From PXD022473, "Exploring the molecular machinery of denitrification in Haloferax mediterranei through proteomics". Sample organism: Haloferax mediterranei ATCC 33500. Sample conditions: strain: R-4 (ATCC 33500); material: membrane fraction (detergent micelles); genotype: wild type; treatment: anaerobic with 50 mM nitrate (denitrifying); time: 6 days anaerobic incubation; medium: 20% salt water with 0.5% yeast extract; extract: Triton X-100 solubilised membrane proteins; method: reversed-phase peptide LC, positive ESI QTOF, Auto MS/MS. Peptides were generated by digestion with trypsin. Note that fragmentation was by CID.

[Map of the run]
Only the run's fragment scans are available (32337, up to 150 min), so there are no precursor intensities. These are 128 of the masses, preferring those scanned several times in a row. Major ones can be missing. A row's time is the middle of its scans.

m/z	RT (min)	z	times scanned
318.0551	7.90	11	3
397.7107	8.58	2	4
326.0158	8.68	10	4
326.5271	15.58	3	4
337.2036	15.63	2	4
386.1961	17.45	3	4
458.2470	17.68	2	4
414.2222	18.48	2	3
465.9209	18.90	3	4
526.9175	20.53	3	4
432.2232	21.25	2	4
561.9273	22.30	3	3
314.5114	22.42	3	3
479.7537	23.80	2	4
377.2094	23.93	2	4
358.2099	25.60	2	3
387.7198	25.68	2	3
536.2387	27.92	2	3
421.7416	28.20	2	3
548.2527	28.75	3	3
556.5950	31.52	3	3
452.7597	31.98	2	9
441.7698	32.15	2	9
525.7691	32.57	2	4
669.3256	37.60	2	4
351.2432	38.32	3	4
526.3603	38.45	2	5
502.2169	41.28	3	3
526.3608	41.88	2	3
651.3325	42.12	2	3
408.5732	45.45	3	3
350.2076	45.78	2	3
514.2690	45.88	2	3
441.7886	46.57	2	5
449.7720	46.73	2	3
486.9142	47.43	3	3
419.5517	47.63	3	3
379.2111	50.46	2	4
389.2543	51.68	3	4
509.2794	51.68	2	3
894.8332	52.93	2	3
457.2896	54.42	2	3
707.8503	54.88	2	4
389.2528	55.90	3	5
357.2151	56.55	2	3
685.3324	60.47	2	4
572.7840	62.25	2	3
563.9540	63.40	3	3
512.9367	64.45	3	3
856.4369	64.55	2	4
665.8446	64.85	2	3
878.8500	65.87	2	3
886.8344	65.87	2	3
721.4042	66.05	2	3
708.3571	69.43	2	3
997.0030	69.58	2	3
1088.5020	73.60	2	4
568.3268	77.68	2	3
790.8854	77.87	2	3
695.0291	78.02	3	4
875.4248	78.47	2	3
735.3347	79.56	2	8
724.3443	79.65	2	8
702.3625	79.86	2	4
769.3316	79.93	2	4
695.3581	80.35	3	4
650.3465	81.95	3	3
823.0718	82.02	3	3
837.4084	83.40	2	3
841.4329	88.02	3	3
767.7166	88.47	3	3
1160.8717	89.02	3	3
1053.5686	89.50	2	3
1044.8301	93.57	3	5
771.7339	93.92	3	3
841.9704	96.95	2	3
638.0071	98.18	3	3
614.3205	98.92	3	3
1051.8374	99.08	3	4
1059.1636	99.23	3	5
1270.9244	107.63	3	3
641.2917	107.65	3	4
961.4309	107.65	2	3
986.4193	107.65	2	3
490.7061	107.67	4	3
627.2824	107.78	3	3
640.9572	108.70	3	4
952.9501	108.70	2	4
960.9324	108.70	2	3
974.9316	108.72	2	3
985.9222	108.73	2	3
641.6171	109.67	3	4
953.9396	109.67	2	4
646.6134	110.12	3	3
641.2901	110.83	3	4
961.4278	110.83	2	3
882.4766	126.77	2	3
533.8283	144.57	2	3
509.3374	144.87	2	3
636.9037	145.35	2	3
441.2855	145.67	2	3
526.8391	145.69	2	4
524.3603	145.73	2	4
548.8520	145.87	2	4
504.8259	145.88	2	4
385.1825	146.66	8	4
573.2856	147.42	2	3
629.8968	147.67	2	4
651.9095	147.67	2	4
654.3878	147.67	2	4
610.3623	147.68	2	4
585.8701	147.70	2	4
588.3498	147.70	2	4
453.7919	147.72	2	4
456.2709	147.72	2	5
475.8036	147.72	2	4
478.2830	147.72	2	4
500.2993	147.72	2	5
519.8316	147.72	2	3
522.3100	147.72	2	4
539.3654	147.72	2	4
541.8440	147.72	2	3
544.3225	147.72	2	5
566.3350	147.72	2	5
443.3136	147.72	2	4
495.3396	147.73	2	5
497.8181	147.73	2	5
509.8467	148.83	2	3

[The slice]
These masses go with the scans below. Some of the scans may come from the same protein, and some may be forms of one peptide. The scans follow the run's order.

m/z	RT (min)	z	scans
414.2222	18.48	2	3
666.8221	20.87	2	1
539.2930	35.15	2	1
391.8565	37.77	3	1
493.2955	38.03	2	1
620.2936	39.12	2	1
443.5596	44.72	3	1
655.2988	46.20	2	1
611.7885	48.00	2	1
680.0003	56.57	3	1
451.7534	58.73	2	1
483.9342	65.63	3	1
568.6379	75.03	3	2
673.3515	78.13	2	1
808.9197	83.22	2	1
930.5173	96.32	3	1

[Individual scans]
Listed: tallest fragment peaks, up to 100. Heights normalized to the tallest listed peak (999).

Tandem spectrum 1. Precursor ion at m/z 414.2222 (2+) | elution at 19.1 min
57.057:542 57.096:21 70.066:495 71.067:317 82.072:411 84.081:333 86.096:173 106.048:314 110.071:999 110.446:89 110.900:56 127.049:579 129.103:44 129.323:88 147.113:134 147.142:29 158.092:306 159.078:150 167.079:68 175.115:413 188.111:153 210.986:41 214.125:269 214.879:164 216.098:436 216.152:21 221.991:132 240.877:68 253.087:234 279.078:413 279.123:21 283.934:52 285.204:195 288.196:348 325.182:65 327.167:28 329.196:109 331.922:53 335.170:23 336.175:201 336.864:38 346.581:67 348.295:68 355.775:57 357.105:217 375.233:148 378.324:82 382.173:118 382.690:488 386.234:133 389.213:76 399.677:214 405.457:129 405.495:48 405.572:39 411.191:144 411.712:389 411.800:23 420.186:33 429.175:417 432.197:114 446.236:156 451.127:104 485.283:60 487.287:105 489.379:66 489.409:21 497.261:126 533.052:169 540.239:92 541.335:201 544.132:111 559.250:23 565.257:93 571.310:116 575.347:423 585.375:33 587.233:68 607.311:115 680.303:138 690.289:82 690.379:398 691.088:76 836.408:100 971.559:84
Putative peptide: HDLSSLR (80%)
Source protein: Acetate--CoA ligase (acs, I3R2Y1), if the peptide is right
What each peak is:
- imm L/I, 86.10
- imm H, 110.07
- y1-NH3+, 158.09
- b6++, 327.17
- y3+, 375.23
- b5+, 540.24
- y5+, 575.35
- y6+, 690.38

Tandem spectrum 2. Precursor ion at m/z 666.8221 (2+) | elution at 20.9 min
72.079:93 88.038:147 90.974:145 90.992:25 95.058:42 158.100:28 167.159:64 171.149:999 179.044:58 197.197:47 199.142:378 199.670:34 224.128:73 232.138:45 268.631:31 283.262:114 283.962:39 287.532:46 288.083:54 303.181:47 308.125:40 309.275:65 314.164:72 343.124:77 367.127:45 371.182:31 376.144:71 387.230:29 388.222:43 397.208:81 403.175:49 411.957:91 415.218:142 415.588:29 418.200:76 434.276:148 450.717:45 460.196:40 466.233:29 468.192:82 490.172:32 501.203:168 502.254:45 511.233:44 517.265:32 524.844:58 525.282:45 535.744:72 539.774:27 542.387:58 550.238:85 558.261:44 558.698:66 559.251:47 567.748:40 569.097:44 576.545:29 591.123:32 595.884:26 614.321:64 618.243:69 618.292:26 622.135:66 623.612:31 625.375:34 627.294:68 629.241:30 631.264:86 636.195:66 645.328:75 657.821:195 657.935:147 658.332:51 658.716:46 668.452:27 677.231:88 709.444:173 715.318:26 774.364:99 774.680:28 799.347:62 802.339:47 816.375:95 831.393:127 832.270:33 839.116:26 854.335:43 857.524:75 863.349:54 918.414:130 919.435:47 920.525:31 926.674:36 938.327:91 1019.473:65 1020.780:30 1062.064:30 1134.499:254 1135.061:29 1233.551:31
Putative peptide: VVDTSGEQVDAGR (99%)
Source protein: Acetate--CoA ligase (acs, I3R2Y1)
What each peak is:
- imm V, 72.08
- imm D, 88.04
- a2+, 171.15
- b2+, 199.14
- y2+, 232.14
- y3+, 303.18
- y6-H2O++, 314.16
- b4-H2O+, 397.21
- b4+, 415.22
- y4+, 418.20
- y9-H2O++, 450.72
- b5+, 502.25
- y5+, 517.27
- y11-NH3++, 559.25
- y11++, 567.75
- y6+, 645.33
- parent-H2O++, 657.82
- y7+, 774.36
- b8-NH3+, 799.35
- b8+, 816.38
- y8+, 831.39
- y9+, 918.41
- y10+, 1019.47
- y11+, 1134.50
- y12+, 1233.55

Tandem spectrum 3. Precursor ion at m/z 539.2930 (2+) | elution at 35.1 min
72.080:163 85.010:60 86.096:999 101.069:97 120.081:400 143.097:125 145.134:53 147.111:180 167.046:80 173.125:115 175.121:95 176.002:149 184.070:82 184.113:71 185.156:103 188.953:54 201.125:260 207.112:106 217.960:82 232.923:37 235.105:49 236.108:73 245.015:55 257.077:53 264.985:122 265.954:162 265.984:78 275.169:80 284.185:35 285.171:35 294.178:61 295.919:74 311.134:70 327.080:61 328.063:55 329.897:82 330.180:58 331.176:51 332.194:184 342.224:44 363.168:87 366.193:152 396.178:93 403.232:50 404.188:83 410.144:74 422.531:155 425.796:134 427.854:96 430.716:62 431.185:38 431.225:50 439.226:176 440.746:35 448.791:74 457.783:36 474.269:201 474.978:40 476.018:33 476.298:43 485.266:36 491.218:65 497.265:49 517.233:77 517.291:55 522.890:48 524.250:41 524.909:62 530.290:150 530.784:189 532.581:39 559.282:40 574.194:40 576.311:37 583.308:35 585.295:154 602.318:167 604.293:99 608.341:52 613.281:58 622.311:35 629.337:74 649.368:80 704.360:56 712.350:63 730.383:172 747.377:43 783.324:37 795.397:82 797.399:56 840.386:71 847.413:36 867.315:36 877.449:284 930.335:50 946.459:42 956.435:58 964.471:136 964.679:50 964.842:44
Putative peptide: ISFQQAAGGAK (90%)
Source protein: Histidinol phosphatase (HFX_1048, I3R3F4)
What each peak is:
- imm L/I, 86.10
- imm Q, 101.07
- imm F, 120.08
- y1+, 147.11
- a2+, 173.13
- b2+, 201.13
- internal-SF-CO, 207.11
- internal-SF, 235.11
- y3+, 275.17
- b3-H2O+, 330.18
- y4+, 332.19
- internal-SFQ, 363.17
- y5+, 403.23
- y9-NH3++, 430.72
- y9++, 439.23
- y6+, 474.27
- parent-H2O++, 530.29
- parent-NH3++, 530.78
- y7-NH3+, 585.30
- y7+, 602.32
- y8+, 730.38
- y9+, 877.45
- y10-H2O+, 946.46
- y10+, 964.47

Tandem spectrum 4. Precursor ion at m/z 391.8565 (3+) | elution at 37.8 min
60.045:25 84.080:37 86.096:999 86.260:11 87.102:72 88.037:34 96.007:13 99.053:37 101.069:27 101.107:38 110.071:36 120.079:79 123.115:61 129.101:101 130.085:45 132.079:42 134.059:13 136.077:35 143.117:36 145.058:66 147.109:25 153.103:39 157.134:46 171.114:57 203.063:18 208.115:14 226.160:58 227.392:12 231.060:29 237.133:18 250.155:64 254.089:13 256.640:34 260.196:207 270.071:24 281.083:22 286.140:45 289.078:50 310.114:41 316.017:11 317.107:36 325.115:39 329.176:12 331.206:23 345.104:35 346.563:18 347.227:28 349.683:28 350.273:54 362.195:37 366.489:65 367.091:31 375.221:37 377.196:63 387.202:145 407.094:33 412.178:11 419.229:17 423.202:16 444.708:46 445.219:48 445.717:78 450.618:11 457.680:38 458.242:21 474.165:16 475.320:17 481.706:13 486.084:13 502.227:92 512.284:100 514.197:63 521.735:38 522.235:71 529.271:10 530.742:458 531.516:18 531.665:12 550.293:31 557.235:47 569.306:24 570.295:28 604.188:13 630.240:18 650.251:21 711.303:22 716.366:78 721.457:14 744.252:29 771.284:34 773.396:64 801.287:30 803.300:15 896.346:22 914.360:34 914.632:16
Putative peptide: LGDDGFGHDLK (99%)
Source protein: Acetate--CoA ligase (acs, I3R2Y1)
What each peak is:
- imm K-NH3, 84.08
- imm L/I, 86.10
- imm K, 101.11
- imm H, 110.07
- imm F, 120.08
- y1-H2O+, 129.10
- y1-NH3+, 130.09
- a2+, 143.12
- b2-H2O+, 153.10
- b2+, 171.11
- internal-DD, 231.06
- y4++, 256.64
- y2+, 260.20
- b3+, 286.14
- internal-GHD, 310.11
- internal-GDDG, 345.10
- y6-H2O++, 349.68
- y3+, 375.22
- y7++, 387.20
- y8++, 444.71
- b9++, 457.68
- y9++, 502.23
- y4+, 512.28
- y10-H2O++, 521.74
- y10-NH3++, 522.24
- y10++, 530.74
- y5+, 569.31
- y6+, 716.37
- y7+, 773.40
- b9-H2O+, 896.35
- b9+, 914.36

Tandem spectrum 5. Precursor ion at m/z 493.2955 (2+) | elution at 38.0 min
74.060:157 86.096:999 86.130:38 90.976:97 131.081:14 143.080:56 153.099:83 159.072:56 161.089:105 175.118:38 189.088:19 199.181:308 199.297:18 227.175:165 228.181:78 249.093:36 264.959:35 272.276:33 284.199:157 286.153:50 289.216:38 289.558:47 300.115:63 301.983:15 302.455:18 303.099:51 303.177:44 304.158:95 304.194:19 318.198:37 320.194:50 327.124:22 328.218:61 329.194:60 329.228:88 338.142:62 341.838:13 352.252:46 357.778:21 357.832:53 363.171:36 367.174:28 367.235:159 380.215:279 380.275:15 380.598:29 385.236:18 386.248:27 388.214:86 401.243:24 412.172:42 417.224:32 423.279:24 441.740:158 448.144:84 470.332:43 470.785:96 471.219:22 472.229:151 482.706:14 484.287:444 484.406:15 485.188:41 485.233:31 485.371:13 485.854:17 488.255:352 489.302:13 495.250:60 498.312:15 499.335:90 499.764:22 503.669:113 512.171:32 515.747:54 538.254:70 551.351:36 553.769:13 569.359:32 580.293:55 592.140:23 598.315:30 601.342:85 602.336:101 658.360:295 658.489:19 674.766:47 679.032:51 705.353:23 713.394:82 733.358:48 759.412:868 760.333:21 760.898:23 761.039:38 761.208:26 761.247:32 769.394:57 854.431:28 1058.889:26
Putative peptide: LLTGIANQR (99%)
Source protein: Histidinol phosphatase (HFX_1048, I3R3F4)
What each peak is:
- imm T, 74.06
- imm L/I, 86.10
- y1+, 175.12
- a2+, 199.18
- b2+, 227.18
- y2-NH3+, 286.15
- y2+, 303.18
- b3+, 328.22
- b4-H2O+, 367.24
- y7++, 380.22
- y3+, 417.22
- parent-H2O++, 484.29
- y4+, 488.26
- b6-H2O+, 551.35
- b6+, 569.36
- y5+, 601.34
- y6+, 658.36
- y7+, 759.41

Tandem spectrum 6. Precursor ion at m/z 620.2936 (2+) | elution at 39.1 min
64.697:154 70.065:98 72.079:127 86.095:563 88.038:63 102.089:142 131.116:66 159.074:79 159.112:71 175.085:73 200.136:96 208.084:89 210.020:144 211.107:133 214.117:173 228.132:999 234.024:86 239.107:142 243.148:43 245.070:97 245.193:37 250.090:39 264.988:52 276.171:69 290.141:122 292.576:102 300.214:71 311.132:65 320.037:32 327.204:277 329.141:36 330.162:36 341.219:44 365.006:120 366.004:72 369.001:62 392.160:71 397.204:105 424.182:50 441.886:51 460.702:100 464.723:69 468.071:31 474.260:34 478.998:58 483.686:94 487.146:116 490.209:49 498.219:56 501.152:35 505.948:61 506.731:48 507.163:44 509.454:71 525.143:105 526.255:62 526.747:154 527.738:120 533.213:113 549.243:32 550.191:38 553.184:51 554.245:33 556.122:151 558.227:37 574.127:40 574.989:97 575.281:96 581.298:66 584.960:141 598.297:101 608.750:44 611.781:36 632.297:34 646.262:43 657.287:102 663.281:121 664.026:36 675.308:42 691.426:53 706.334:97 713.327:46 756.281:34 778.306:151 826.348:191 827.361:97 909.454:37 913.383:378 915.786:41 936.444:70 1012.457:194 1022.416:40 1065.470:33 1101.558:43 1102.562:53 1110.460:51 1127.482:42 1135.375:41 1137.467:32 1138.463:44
Putative peptide: LNVSYNC[Carbamidomethyl]VDR (99%)
Source protein: Acetate--CoA ligase (acs, I3R2Y1)
What each peak is:
- imm V, 72.08
- imm L/I, 86.10
- imm D, 88.04
- a2+, 200.14
- b2-NH3+, 211.11
- b2+, 228.13
- y2+, 290.14
- b3+, 327.20
- b4-NH3+, 397.20
- y8-NH3++, 498.22
- y8++, 506.73
- y4+, 549.24
- parent-NH3++, 611.78
- y5-NH3+, 646.26
- y5+, 663.28
- y6+, 826.35
- y7+, 913.38
- y8+, 1012.46
- b9+, 1065.47

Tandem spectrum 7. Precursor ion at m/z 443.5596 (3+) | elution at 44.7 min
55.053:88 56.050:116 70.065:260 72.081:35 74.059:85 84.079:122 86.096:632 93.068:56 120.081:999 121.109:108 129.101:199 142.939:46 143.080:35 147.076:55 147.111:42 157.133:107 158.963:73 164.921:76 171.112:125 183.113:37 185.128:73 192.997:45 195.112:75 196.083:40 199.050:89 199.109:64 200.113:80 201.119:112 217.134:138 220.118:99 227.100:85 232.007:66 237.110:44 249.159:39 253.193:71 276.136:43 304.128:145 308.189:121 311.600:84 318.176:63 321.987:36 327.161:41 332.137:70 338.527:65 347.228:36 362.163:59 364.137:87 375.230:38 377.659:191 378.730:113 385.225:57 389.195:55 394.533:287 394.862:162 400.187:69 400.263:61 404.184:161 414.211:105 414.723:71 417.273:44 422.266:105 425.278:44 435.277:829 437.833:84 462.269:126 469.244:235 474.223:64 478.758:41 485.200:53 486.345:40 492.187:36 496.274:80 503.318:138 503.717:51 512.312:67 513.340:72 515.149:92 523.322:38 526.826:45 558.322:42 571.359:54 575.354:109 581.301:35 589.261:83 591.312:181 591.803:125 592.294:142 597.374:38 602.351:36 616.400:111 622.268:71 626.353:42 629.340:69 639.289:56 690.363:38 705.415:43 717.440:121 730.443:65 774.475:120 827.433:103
Putative peptide: FPEQHDLSSLR (95%)
Source protein: Acetate--CoA ligase (acs, I3R2Y1)
What each peak is:
- imm P, 70.07
- imm L/I, 86.10
- imm F, 120.08
- a2+, 217.13
- y3+, 375.23
- b6++, 377.66
- y10+++, 394.53
- y4+, 462.27
- y8-H2O++, 469.24
- b4-NH3+, 485.20
- y5-NH3+, 558.32
- y5+, 575.35
- b5-NH3+, 622.27
- b5+, 639.29
- y7+, 827.43
Probable co-eluting peptide: LGTIGVTVK (2+, m/z 444.28): y1+ 147.11, b2+ 171.11, y3+ 347.23, y5+ 503.32, y6+ 616.40, y8+ 774.48

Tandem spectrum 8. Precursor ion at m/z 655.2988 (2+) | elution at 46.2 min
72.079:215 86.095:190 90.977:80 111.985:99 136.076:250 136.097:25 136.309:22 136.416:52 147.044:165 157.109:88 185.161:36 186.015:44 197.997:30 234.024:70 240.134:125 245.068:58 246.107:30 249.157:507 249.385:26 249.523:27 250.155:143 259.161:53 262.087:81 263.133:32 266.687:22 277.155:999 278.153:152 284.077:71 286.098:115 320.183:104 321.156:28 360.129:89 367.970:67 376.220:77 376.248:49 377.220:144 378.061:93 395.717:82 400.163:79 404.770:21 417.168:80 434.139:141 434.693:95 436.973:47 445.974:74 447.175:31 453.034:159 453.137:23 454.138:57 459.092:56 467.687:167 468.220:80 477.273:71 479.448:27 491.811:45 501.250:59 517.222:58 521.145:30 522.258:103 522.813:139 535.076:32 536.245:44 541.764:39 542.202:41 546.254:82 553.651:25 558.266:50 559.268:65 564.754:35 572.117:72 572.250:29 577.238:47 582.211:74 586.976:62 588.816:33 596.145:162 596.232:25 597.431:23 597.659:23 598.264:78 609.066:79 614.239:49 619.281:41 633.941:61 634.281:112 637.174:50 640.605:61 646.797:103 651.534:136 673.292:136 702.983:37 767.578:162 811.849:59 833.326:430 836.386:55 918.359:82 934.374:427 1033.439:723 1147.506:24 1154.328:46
Putative peptide: YLVTC[Carbamidomethyl]DGYYR (99%)
Source protein: Acetate--CoA ligase (acs, I3R2Y1)
What each peak is:
- imm V, 72.08
- imm L/I, 86.10
- imm Y, 136.08
- y1-H2O+, 157.11
- a2+, 249.16
- internal-TC[Carbamidomethyl], 262.09
- b2+, 277.16
- y2-NH3+, 321.16
- b3+, 376.22
- y6++, 417.17
- y7++, 467.69
- b4+, 477.27
- y3+, 501.25
- y8++, 517.22
- y4+, 558.27
- y9-H2O++, 564.75
- b5-H2O+, 619.28
- parent-NH3++, 646.80
- y5+, 673.29
- y6+, 833.33
- y7+, 934.37
- y8+, 1033.44

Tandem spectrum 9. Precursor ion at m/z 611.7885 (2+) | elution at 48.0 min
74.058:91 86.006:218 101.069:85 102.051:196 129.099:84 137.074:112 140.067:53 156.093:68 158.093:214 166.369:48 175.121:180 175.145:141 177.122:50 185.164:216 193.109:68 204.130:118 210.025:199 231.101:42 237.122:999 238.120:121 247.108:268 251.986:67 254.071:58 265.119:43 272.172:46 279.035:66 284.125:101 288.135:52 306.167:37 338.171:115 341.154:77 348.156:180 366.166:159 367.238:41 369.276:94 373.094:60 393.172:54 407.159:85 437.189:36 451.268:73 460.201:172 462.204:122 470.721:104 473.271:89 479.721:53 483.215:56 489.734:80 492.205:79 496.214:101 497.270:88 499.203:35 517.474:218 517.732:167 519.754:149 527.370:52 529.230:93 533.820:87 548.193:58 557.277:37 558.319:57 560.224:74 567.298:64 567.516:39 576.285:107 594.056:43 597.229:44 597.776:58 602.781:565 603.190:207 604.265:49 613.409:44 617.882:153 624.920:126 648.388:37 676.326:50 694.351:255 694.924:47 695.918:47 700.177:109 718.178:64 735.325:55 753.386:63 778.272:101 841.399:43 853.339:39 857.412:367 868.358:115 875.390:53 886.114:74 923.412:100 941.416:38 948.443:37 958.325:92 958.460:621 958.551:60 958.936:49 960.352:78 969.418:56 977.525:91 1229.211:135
Putative peptide: TYTYQDLYR (99%)
Source protein: Acetate--CoA ligase (acs, I3R2Y1)
What each peak is:
- y1-NH3+, 158.09
- y1+, 175.12
- a2+, 237.12
- b2-H2O+, 247.11
- b2+, 265.12
- a3+, 338.17
- b3-H2O+, 348.16
- b3+, 366.17
- internal-YQD, 407.16
- y3+, 451.27
- y7-H2O++, 470.72
- b4+, 529.23
- parent-H2O++, 602.78
- y5+, 694.35
- y6+, 857.41
- b7-NH3+, 868.36
- y7+, 958.46

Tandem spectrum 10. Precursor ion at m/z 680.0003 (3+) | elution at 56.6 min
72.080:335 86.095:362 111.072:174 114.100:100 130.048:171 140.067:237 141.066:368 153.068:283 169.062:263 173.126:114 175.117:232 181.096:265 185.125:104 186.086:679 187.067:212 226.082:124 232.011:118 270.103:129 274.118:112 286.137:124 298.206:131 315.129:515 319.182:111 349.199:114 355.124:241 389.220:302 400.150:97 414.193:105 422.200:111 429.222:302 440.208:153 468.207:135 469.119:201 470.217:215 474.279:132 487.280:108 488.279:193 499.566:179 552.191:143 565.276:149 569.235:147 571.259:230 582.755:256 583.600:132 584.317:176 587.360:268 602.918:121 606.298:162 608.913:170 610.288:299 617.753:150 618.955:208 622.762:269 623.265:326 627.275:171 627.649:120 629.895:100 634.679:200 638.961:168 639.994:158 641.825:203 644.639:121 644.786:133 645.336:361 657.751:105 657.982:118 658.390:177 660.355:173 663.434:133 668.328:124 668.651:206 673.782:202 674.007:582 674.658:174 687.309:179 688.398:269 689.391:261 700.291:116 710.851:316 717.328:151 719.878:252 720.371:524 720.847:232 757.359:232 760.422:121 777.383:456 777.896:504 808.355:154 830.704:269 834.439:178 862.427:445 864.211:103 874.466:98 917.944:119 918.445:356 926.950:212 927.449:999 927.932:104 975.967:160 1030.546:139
Putative peptide: ANEGLDGVDHGVDATVVVDR (99%)
Source protein: Acetate--CoA ligase (acs, I3R2Y1)
What each peak is:
- imm V, 72.08
- imm L/I, 86.10
- b2-NH3+, 169.06
- y1+, 175.12
- b2+, 186.09
- b3+, 315.13
- b4-NH3+, 355.12
- y3+, 389.22
- y8-NH3++, 429.22
- b5-NH3+, 468.21
- y4+, 488.28
- y11++, 584.32
- y5+, 587.36
- y12++, 641.83
- parent-H2O+++, 674.01
- y6+, 688.40
- y14-H2O++, 710.85
- b15-H2O++, 717.33
- y14++, 719.88
- y15++, 777.38
- y17++, 862.43
- y8+, 874.47
- y18-H2O++, 917.94
- y18-NH3++, 918.45
- y18++, 926.95
- y10+, 1030.55

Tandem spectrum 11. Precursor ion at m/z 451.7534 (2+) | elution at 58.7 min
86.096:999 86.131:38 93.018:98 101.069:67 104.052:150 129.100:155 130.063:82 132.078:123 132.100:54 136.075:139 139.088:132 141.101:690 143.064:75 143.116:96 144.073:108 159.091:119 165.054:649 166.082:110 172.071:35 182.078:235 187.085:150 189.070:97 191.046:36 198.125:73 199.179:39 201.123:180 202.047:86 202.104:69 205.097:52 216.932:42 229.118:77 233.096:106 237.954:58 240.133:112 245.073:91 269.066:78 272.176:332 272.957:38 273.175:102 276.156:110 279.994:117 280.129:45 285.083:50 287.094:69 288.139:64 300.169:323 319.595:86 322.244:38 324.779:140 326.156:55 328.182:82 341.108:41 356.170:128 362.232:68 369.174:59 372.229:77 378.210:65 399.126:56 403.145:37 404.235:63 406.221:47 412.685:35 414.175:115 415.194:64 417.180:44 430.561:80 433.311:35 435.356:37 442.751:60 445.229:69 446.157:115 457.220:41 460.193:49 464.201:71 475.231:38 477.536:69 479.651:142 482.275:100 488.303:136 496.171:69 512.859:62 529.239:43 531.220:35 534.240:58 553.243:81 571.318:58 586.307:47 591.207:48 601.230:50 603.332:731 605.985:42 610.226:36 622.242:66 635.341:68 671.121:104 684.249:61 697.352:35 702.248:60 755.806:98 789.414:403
Putative peptide: LWDIVEK (95%)
Source protein: Acetate--CoA ligase (acs, I3R2Y1)
What each peak is:
- imm L/I, 86.10
- y1-H2O+, 129.10
- imm W, 159.09
- a2+, 272.18
- y2+, 276.16
- b2+, 300.17
- internal-DIV, 328.18
- b3+, 415.19
- parent-H2O++, 442.75
- y4+, 488.30
- y5-NH3+, 586.31
- y5+, 603.33
- y6+, 789.41

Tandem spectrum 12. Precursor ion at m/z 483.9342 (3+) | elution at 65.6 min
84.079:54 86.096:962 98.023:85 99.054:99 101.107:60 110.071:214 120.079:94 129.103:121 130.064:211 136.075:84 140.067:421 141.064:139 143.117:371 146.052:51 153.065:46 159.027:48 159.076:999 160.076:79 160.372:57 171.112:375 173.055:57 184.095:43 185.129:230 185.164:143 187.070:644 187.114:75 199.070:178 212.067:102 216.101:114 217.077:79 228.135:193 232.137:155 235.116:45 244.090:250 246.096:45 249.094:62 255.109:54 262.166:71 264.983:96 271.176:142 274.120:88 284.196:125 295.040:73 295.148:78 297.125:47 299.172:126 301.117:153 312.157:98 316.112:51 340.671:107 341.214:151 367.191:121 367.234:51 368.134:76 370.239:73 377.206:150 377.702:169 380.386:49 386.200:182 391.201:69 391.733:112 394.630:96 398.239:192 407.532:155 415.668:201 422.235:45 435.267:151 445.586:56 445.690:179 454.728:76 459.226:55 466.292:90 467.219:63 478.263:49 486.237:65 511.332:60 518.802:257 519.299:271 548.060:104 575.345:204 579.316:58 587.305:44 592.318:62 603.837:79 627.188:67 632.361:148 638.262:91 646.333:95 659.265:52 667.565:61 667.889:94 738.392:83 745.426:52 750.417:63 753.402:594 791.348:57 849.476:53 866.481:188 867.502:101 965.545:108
Putative peptide: DAGGIAVIPHPFQK (99%)
Source protein: Histidinol phosphatase (HFX_1048, I3R3F4)
What each peak is:
- imm K-NH3, 84.08
- imm L/I, 86.10
- imm K, 101.11
- imm H, 110.07
- imm F, 120.08
- y1-H2O+, 129.10
- internal-GI-CO, 143.12
- a2+, 159.08
- internal-GI, 171.11
- internal-IA, 185.13
- b2+, 187.07
- a3+, 216.10
- internal-GGI, 228.14
- internal-PH, 235.12
- b3+, 244.09
- internal-IAV, 284.20
- internal-AGGI, 299.17
- b4+, 301.12
- y6++, 377.21
- y3+, 422.24
- b6-H2O+, 467.22
- parent-NH3+++, 478.26
- y9++, 518.80
- y4+, 519.30
- y10++, 575.35
- b12-H2O++, 579.32
- y12++, 632.36
- y13++, 667.89
- y6+, 753.40
- y7-NH3+, 849.48
- y7+, 866.48
- y8+, 965.55

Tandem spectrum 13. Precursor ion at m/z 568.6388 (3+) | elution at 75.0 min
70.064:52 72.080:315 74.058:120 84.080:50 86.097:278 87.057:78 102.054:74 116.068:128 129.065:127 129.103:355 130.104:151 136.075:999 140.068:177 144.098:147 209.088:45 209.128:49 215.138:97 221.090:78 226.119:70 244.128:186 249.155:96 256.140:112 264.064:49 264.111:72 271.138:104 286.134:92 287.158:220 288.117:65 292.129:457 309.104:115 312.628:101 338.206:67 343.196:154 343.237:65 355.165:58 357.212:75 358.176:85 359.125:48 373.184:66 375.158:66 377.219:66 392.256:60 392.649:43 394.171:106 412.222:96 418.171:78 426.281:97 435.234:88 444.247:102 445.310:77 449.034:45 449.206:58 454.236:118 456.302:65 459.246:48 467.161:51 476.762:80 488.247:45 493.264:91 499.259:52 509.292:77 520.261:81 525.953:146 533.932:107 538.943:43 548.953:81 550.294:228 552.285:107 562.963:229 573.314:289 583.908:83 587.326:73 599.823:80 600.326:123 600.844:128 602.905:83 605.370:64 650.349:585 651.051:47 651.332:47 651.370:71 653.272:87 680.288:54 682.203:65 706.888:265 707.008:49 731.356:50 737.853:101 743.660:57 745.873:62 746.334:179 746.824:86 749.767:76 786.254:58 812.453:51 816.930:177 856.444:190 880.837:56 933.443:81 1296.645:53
Putative peptide: AGYLTVDKPWPGMLR (99%)
Source protein: Acetate--CoA ligase (acs, I3R2Y1)
What each peak is:
- imm P, 70.06
- imm V, 72.08
- imm K-NH3, 84.08
- imm L/I, 86.10
- b2+, 129.07
- imm Y, 136.08
- y5++, 287.16
- b3+, 292.13
- internal-VDK, 343.20
- internal-TVDK, 444.25
- y4-NH3+, 459.25
- b5-H2O+, 488.25
- y13+++, 525.95
- y9++, 550.29
- parent-NH3+++, 562.96
- y5+, 573.31
- b6-H2O+, 587.33
- y10++, 599.82
- y11++, 650.35
- y12++, 706.89
- y14++, 816.93
- y7+, 856.44

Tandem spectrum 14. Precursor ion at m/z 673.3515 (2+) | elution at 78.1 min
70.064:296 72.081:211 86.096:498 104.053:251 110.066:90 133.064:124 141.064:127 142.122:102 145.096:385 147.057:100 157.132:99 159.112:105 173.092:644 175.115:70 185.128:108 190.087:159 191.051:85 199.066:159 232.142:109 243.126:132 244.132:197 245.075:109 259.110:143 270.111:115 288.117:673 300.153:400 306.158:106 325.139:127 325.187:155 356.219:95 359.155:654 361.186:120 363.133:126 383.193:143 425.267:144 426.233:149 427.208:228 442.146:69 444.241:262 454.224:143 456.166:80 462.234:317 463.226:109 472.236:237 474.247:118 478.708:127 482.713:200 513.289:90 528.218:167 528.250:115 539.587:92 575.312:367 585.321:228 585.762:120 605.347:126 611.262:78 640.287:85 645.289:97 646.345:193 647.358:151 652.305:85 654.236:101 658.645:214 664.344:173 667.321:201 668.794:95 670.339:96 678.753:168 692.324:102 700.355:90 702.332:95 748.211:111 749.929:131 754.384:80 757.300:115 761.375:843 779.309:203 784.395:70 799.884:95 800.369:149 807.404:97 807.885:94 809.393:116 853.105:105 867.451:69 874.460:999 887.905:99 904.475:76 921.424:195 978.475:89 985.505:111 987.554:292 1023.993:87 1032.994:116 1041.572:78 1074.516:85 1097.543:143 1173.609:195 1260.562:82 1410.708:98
Putative peptide: TADAILDAITEGR (99%)
Source protein: Histidinol phosphatase (HFX_1048, I3R3F4)
What each peak is:
- imm L/I, 86.10
- a2+, 145.10
- internal-AI-CO, 157.13
- b2+, 173.09
- internal-AI, 185.13
- y2+, 232.14
- b3-H2O+, 270.11
- b3+, 288.12
- internal-DAI, 300.15
- b4+, 359.16
- y3+, 361.19
- a5+, 444.24
- b5-H2O+, 454.22
- y4+, 462.23
- b5+, 472.24
- y5+, 575.31
- b6+, 585.32
- y6+, 646.35
- parent-H2O++, 664.34
- b7+, 700.36
- y7+, 761.38
- y8+, 874.46
- b10+, 985.51
- y9+, 987.55
- y10-NH3+, 1041.57
- y11+, 1173.61

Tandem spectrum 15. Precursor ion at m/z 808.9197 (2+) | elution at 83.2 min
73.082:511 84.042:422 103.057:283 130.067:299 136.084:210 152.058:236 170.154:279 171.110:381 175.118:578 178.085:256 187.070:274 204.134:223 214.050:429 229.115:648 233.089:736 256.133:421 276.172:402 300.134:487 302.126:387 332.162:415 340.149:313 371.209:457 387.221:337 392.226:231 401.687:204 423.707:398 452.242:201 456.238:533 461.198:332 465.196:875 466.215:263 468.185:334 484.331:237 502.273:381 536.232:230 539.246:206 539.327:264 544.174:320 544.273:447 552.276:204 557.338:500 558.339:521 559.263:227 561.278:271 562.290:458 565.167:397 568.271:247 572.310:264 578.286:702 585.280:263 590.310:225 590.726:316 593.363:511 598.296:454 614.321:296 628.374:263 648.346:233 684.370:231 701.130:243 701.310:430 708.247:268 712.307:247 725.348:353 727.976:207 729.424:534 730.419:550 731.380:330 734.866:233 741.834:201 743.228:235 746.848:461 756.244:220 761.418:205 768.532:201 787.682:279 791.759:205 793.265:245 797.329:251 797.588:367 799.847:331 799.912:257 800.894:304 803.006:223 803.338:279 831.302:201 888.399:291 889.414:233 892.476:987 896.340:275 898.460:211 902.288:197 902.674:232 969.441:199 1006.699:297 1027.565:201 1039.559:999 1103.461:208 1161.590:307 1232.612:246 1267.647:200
Putative peptide: YSVDIFYTAPTAIR (99%)
Source protein: Acetate--CoA ligase (acs, I3R2Y1)
What each peak is:
- y1+, 175.12
- b2-H2O+, 233.09
- b3-H2O+, 332.16
- b4+, 465.20
- internal-DIFY, 539.25
- y5-H2O+, 539.33
- y5+, 557.34
- b5+, 578.29
- y6+, 628.37
- b6+, 725.35
- y7+, 729.42
- parent-H2O++, 799.91
- b7+, 888.40
- y8+, 892.48
- y9+, 1039.56
- y11+, 1267.65

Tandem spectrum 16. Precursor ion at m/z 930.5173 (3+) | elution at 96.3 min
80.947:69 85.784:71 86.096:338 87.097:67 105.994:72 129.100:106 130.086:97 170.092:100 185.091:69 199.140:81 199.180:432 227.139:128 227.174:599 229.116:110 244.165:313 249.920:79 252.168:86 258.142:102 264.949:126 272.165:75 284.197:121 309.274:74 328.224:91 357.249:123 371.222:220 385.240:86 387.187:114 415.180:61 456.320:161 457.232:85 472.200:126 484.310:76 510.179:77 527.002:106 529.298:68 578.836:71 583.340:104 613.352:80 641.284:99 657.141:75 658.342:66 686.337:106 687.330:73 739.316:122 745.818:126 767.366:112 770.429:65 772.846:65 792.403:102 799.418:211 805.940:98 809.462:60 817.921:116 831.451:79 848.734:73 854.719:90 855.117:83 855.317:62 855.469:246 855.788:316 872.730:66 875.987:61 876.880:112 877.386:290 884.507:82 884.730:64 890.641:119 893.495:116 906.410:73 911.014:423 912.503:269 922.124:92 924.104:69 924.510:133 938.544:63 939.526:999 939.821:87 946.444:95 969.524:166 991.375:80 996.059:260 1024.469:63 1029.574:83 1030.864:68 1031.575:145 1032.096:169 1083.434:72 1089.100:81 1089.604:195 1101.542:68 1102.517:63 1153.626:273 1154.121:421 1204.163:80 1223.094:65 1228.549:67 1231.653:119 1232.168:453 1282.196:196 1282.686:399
Putative peptide: IITGVEDAIGPIARPEQVVFTPELPK (99%)
Source protein: Acetate--CoA ligase (acs, I3R2Y1)
What each peak is:
- imm L/I, 86.10
- y1-H2O+, 129.10
- y1-NH3+, 130.09
- a2+, 199.18
- y2-NH3+, 227.14
- b2+, 227.17
- internal-VE, 229.12
- y2+, 244.17
- internal-TGV, 258.14
- b3+, 328.22
- y3+, 357.25
- b4+, 385.24
- internal-TGVE, 387.19
- internal-VEDA, 415.18
- a5+, 456.32
- b5+, 484.31
- y5+, 583.34
- b6+, 613.35
- y13++, 770.43
- b8+, 799.42
- y14++, 805.94
- y7+, 831.45
- a9+, 884.51
- y16++, 911.01
- b9+, 912.50
- parent-H2O+++, 924.51
- y17++, 939.53
- b10+, 969.52
- y18++, 996.06
- y19++, 1031.58
- y20++, 1089.10
- y20++ iso1, 1089.60
- y21++, 1153.63
- y21++ iso1, 1154.12
- y23++, 1231.65
- y24++, 1282.20

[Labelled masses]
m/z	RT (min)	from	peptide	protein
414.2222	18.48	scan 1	HDLSSLR (uncertain)	acs, if the peptide is right
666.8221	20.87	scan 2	VVDTSGEQVDAGR	acs
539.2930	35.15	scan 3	ISFQQAAGGAK	Histidinol phosphatase (I3R3F4)
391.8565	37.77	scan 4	LGDDGFGHDLK	acs
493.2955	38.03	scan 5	LLTGIANQR	Histidinol phosphatase (I3R3F4)
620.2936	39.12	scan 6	LNVSYNC[Carbamidomethyl]VDR	acs
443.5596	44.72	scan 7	FPEQHDLSSLR	acs
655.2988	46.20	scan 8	YLVTC[Carbamidomethyl]DGYYR	acs
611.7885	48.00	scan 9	TYTYQDLYR	acs
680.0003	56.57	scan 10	ANEGLDGVDHGVDATVVVDR	acs
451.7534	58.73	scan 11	LWDIVEK	acs
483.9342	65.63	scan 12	DAGGIAVIPHPFQK	Histidinol phosphatase (I3R3F4)
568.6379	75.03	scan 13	AGYLTVDKPWPGMLR	acs
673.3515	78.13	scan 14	TADAILDAITEGR	Histidinol phosphatase (I3R3F4)
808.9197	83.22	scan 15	YSVDIFYTAPTAIR	acs
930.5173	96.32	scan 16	IITGVEDAIGPIARPEQVVFTPELPK	acs

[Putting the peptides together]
- Scans 2, 4, 6, 7, 8, 9, 10, 11, 13, 15 and 16: 11 peptides of Acetate--CoA ligase (acs, I3R2Y1). These scans cover residues 80-89, 112-120, 187-196, 207-237, 349-369, 378-388, 455-482 and 595-620 of its 662 residues. Scan 1 may belong here too.
- Scans 3, 5, 12 and 14: 4 peptides of Histidinol phosphatase (HFX_1048, I3R3F4). These scans cover residues 97-110, 137-145, 182-194 and 206-216 of its 227 residues.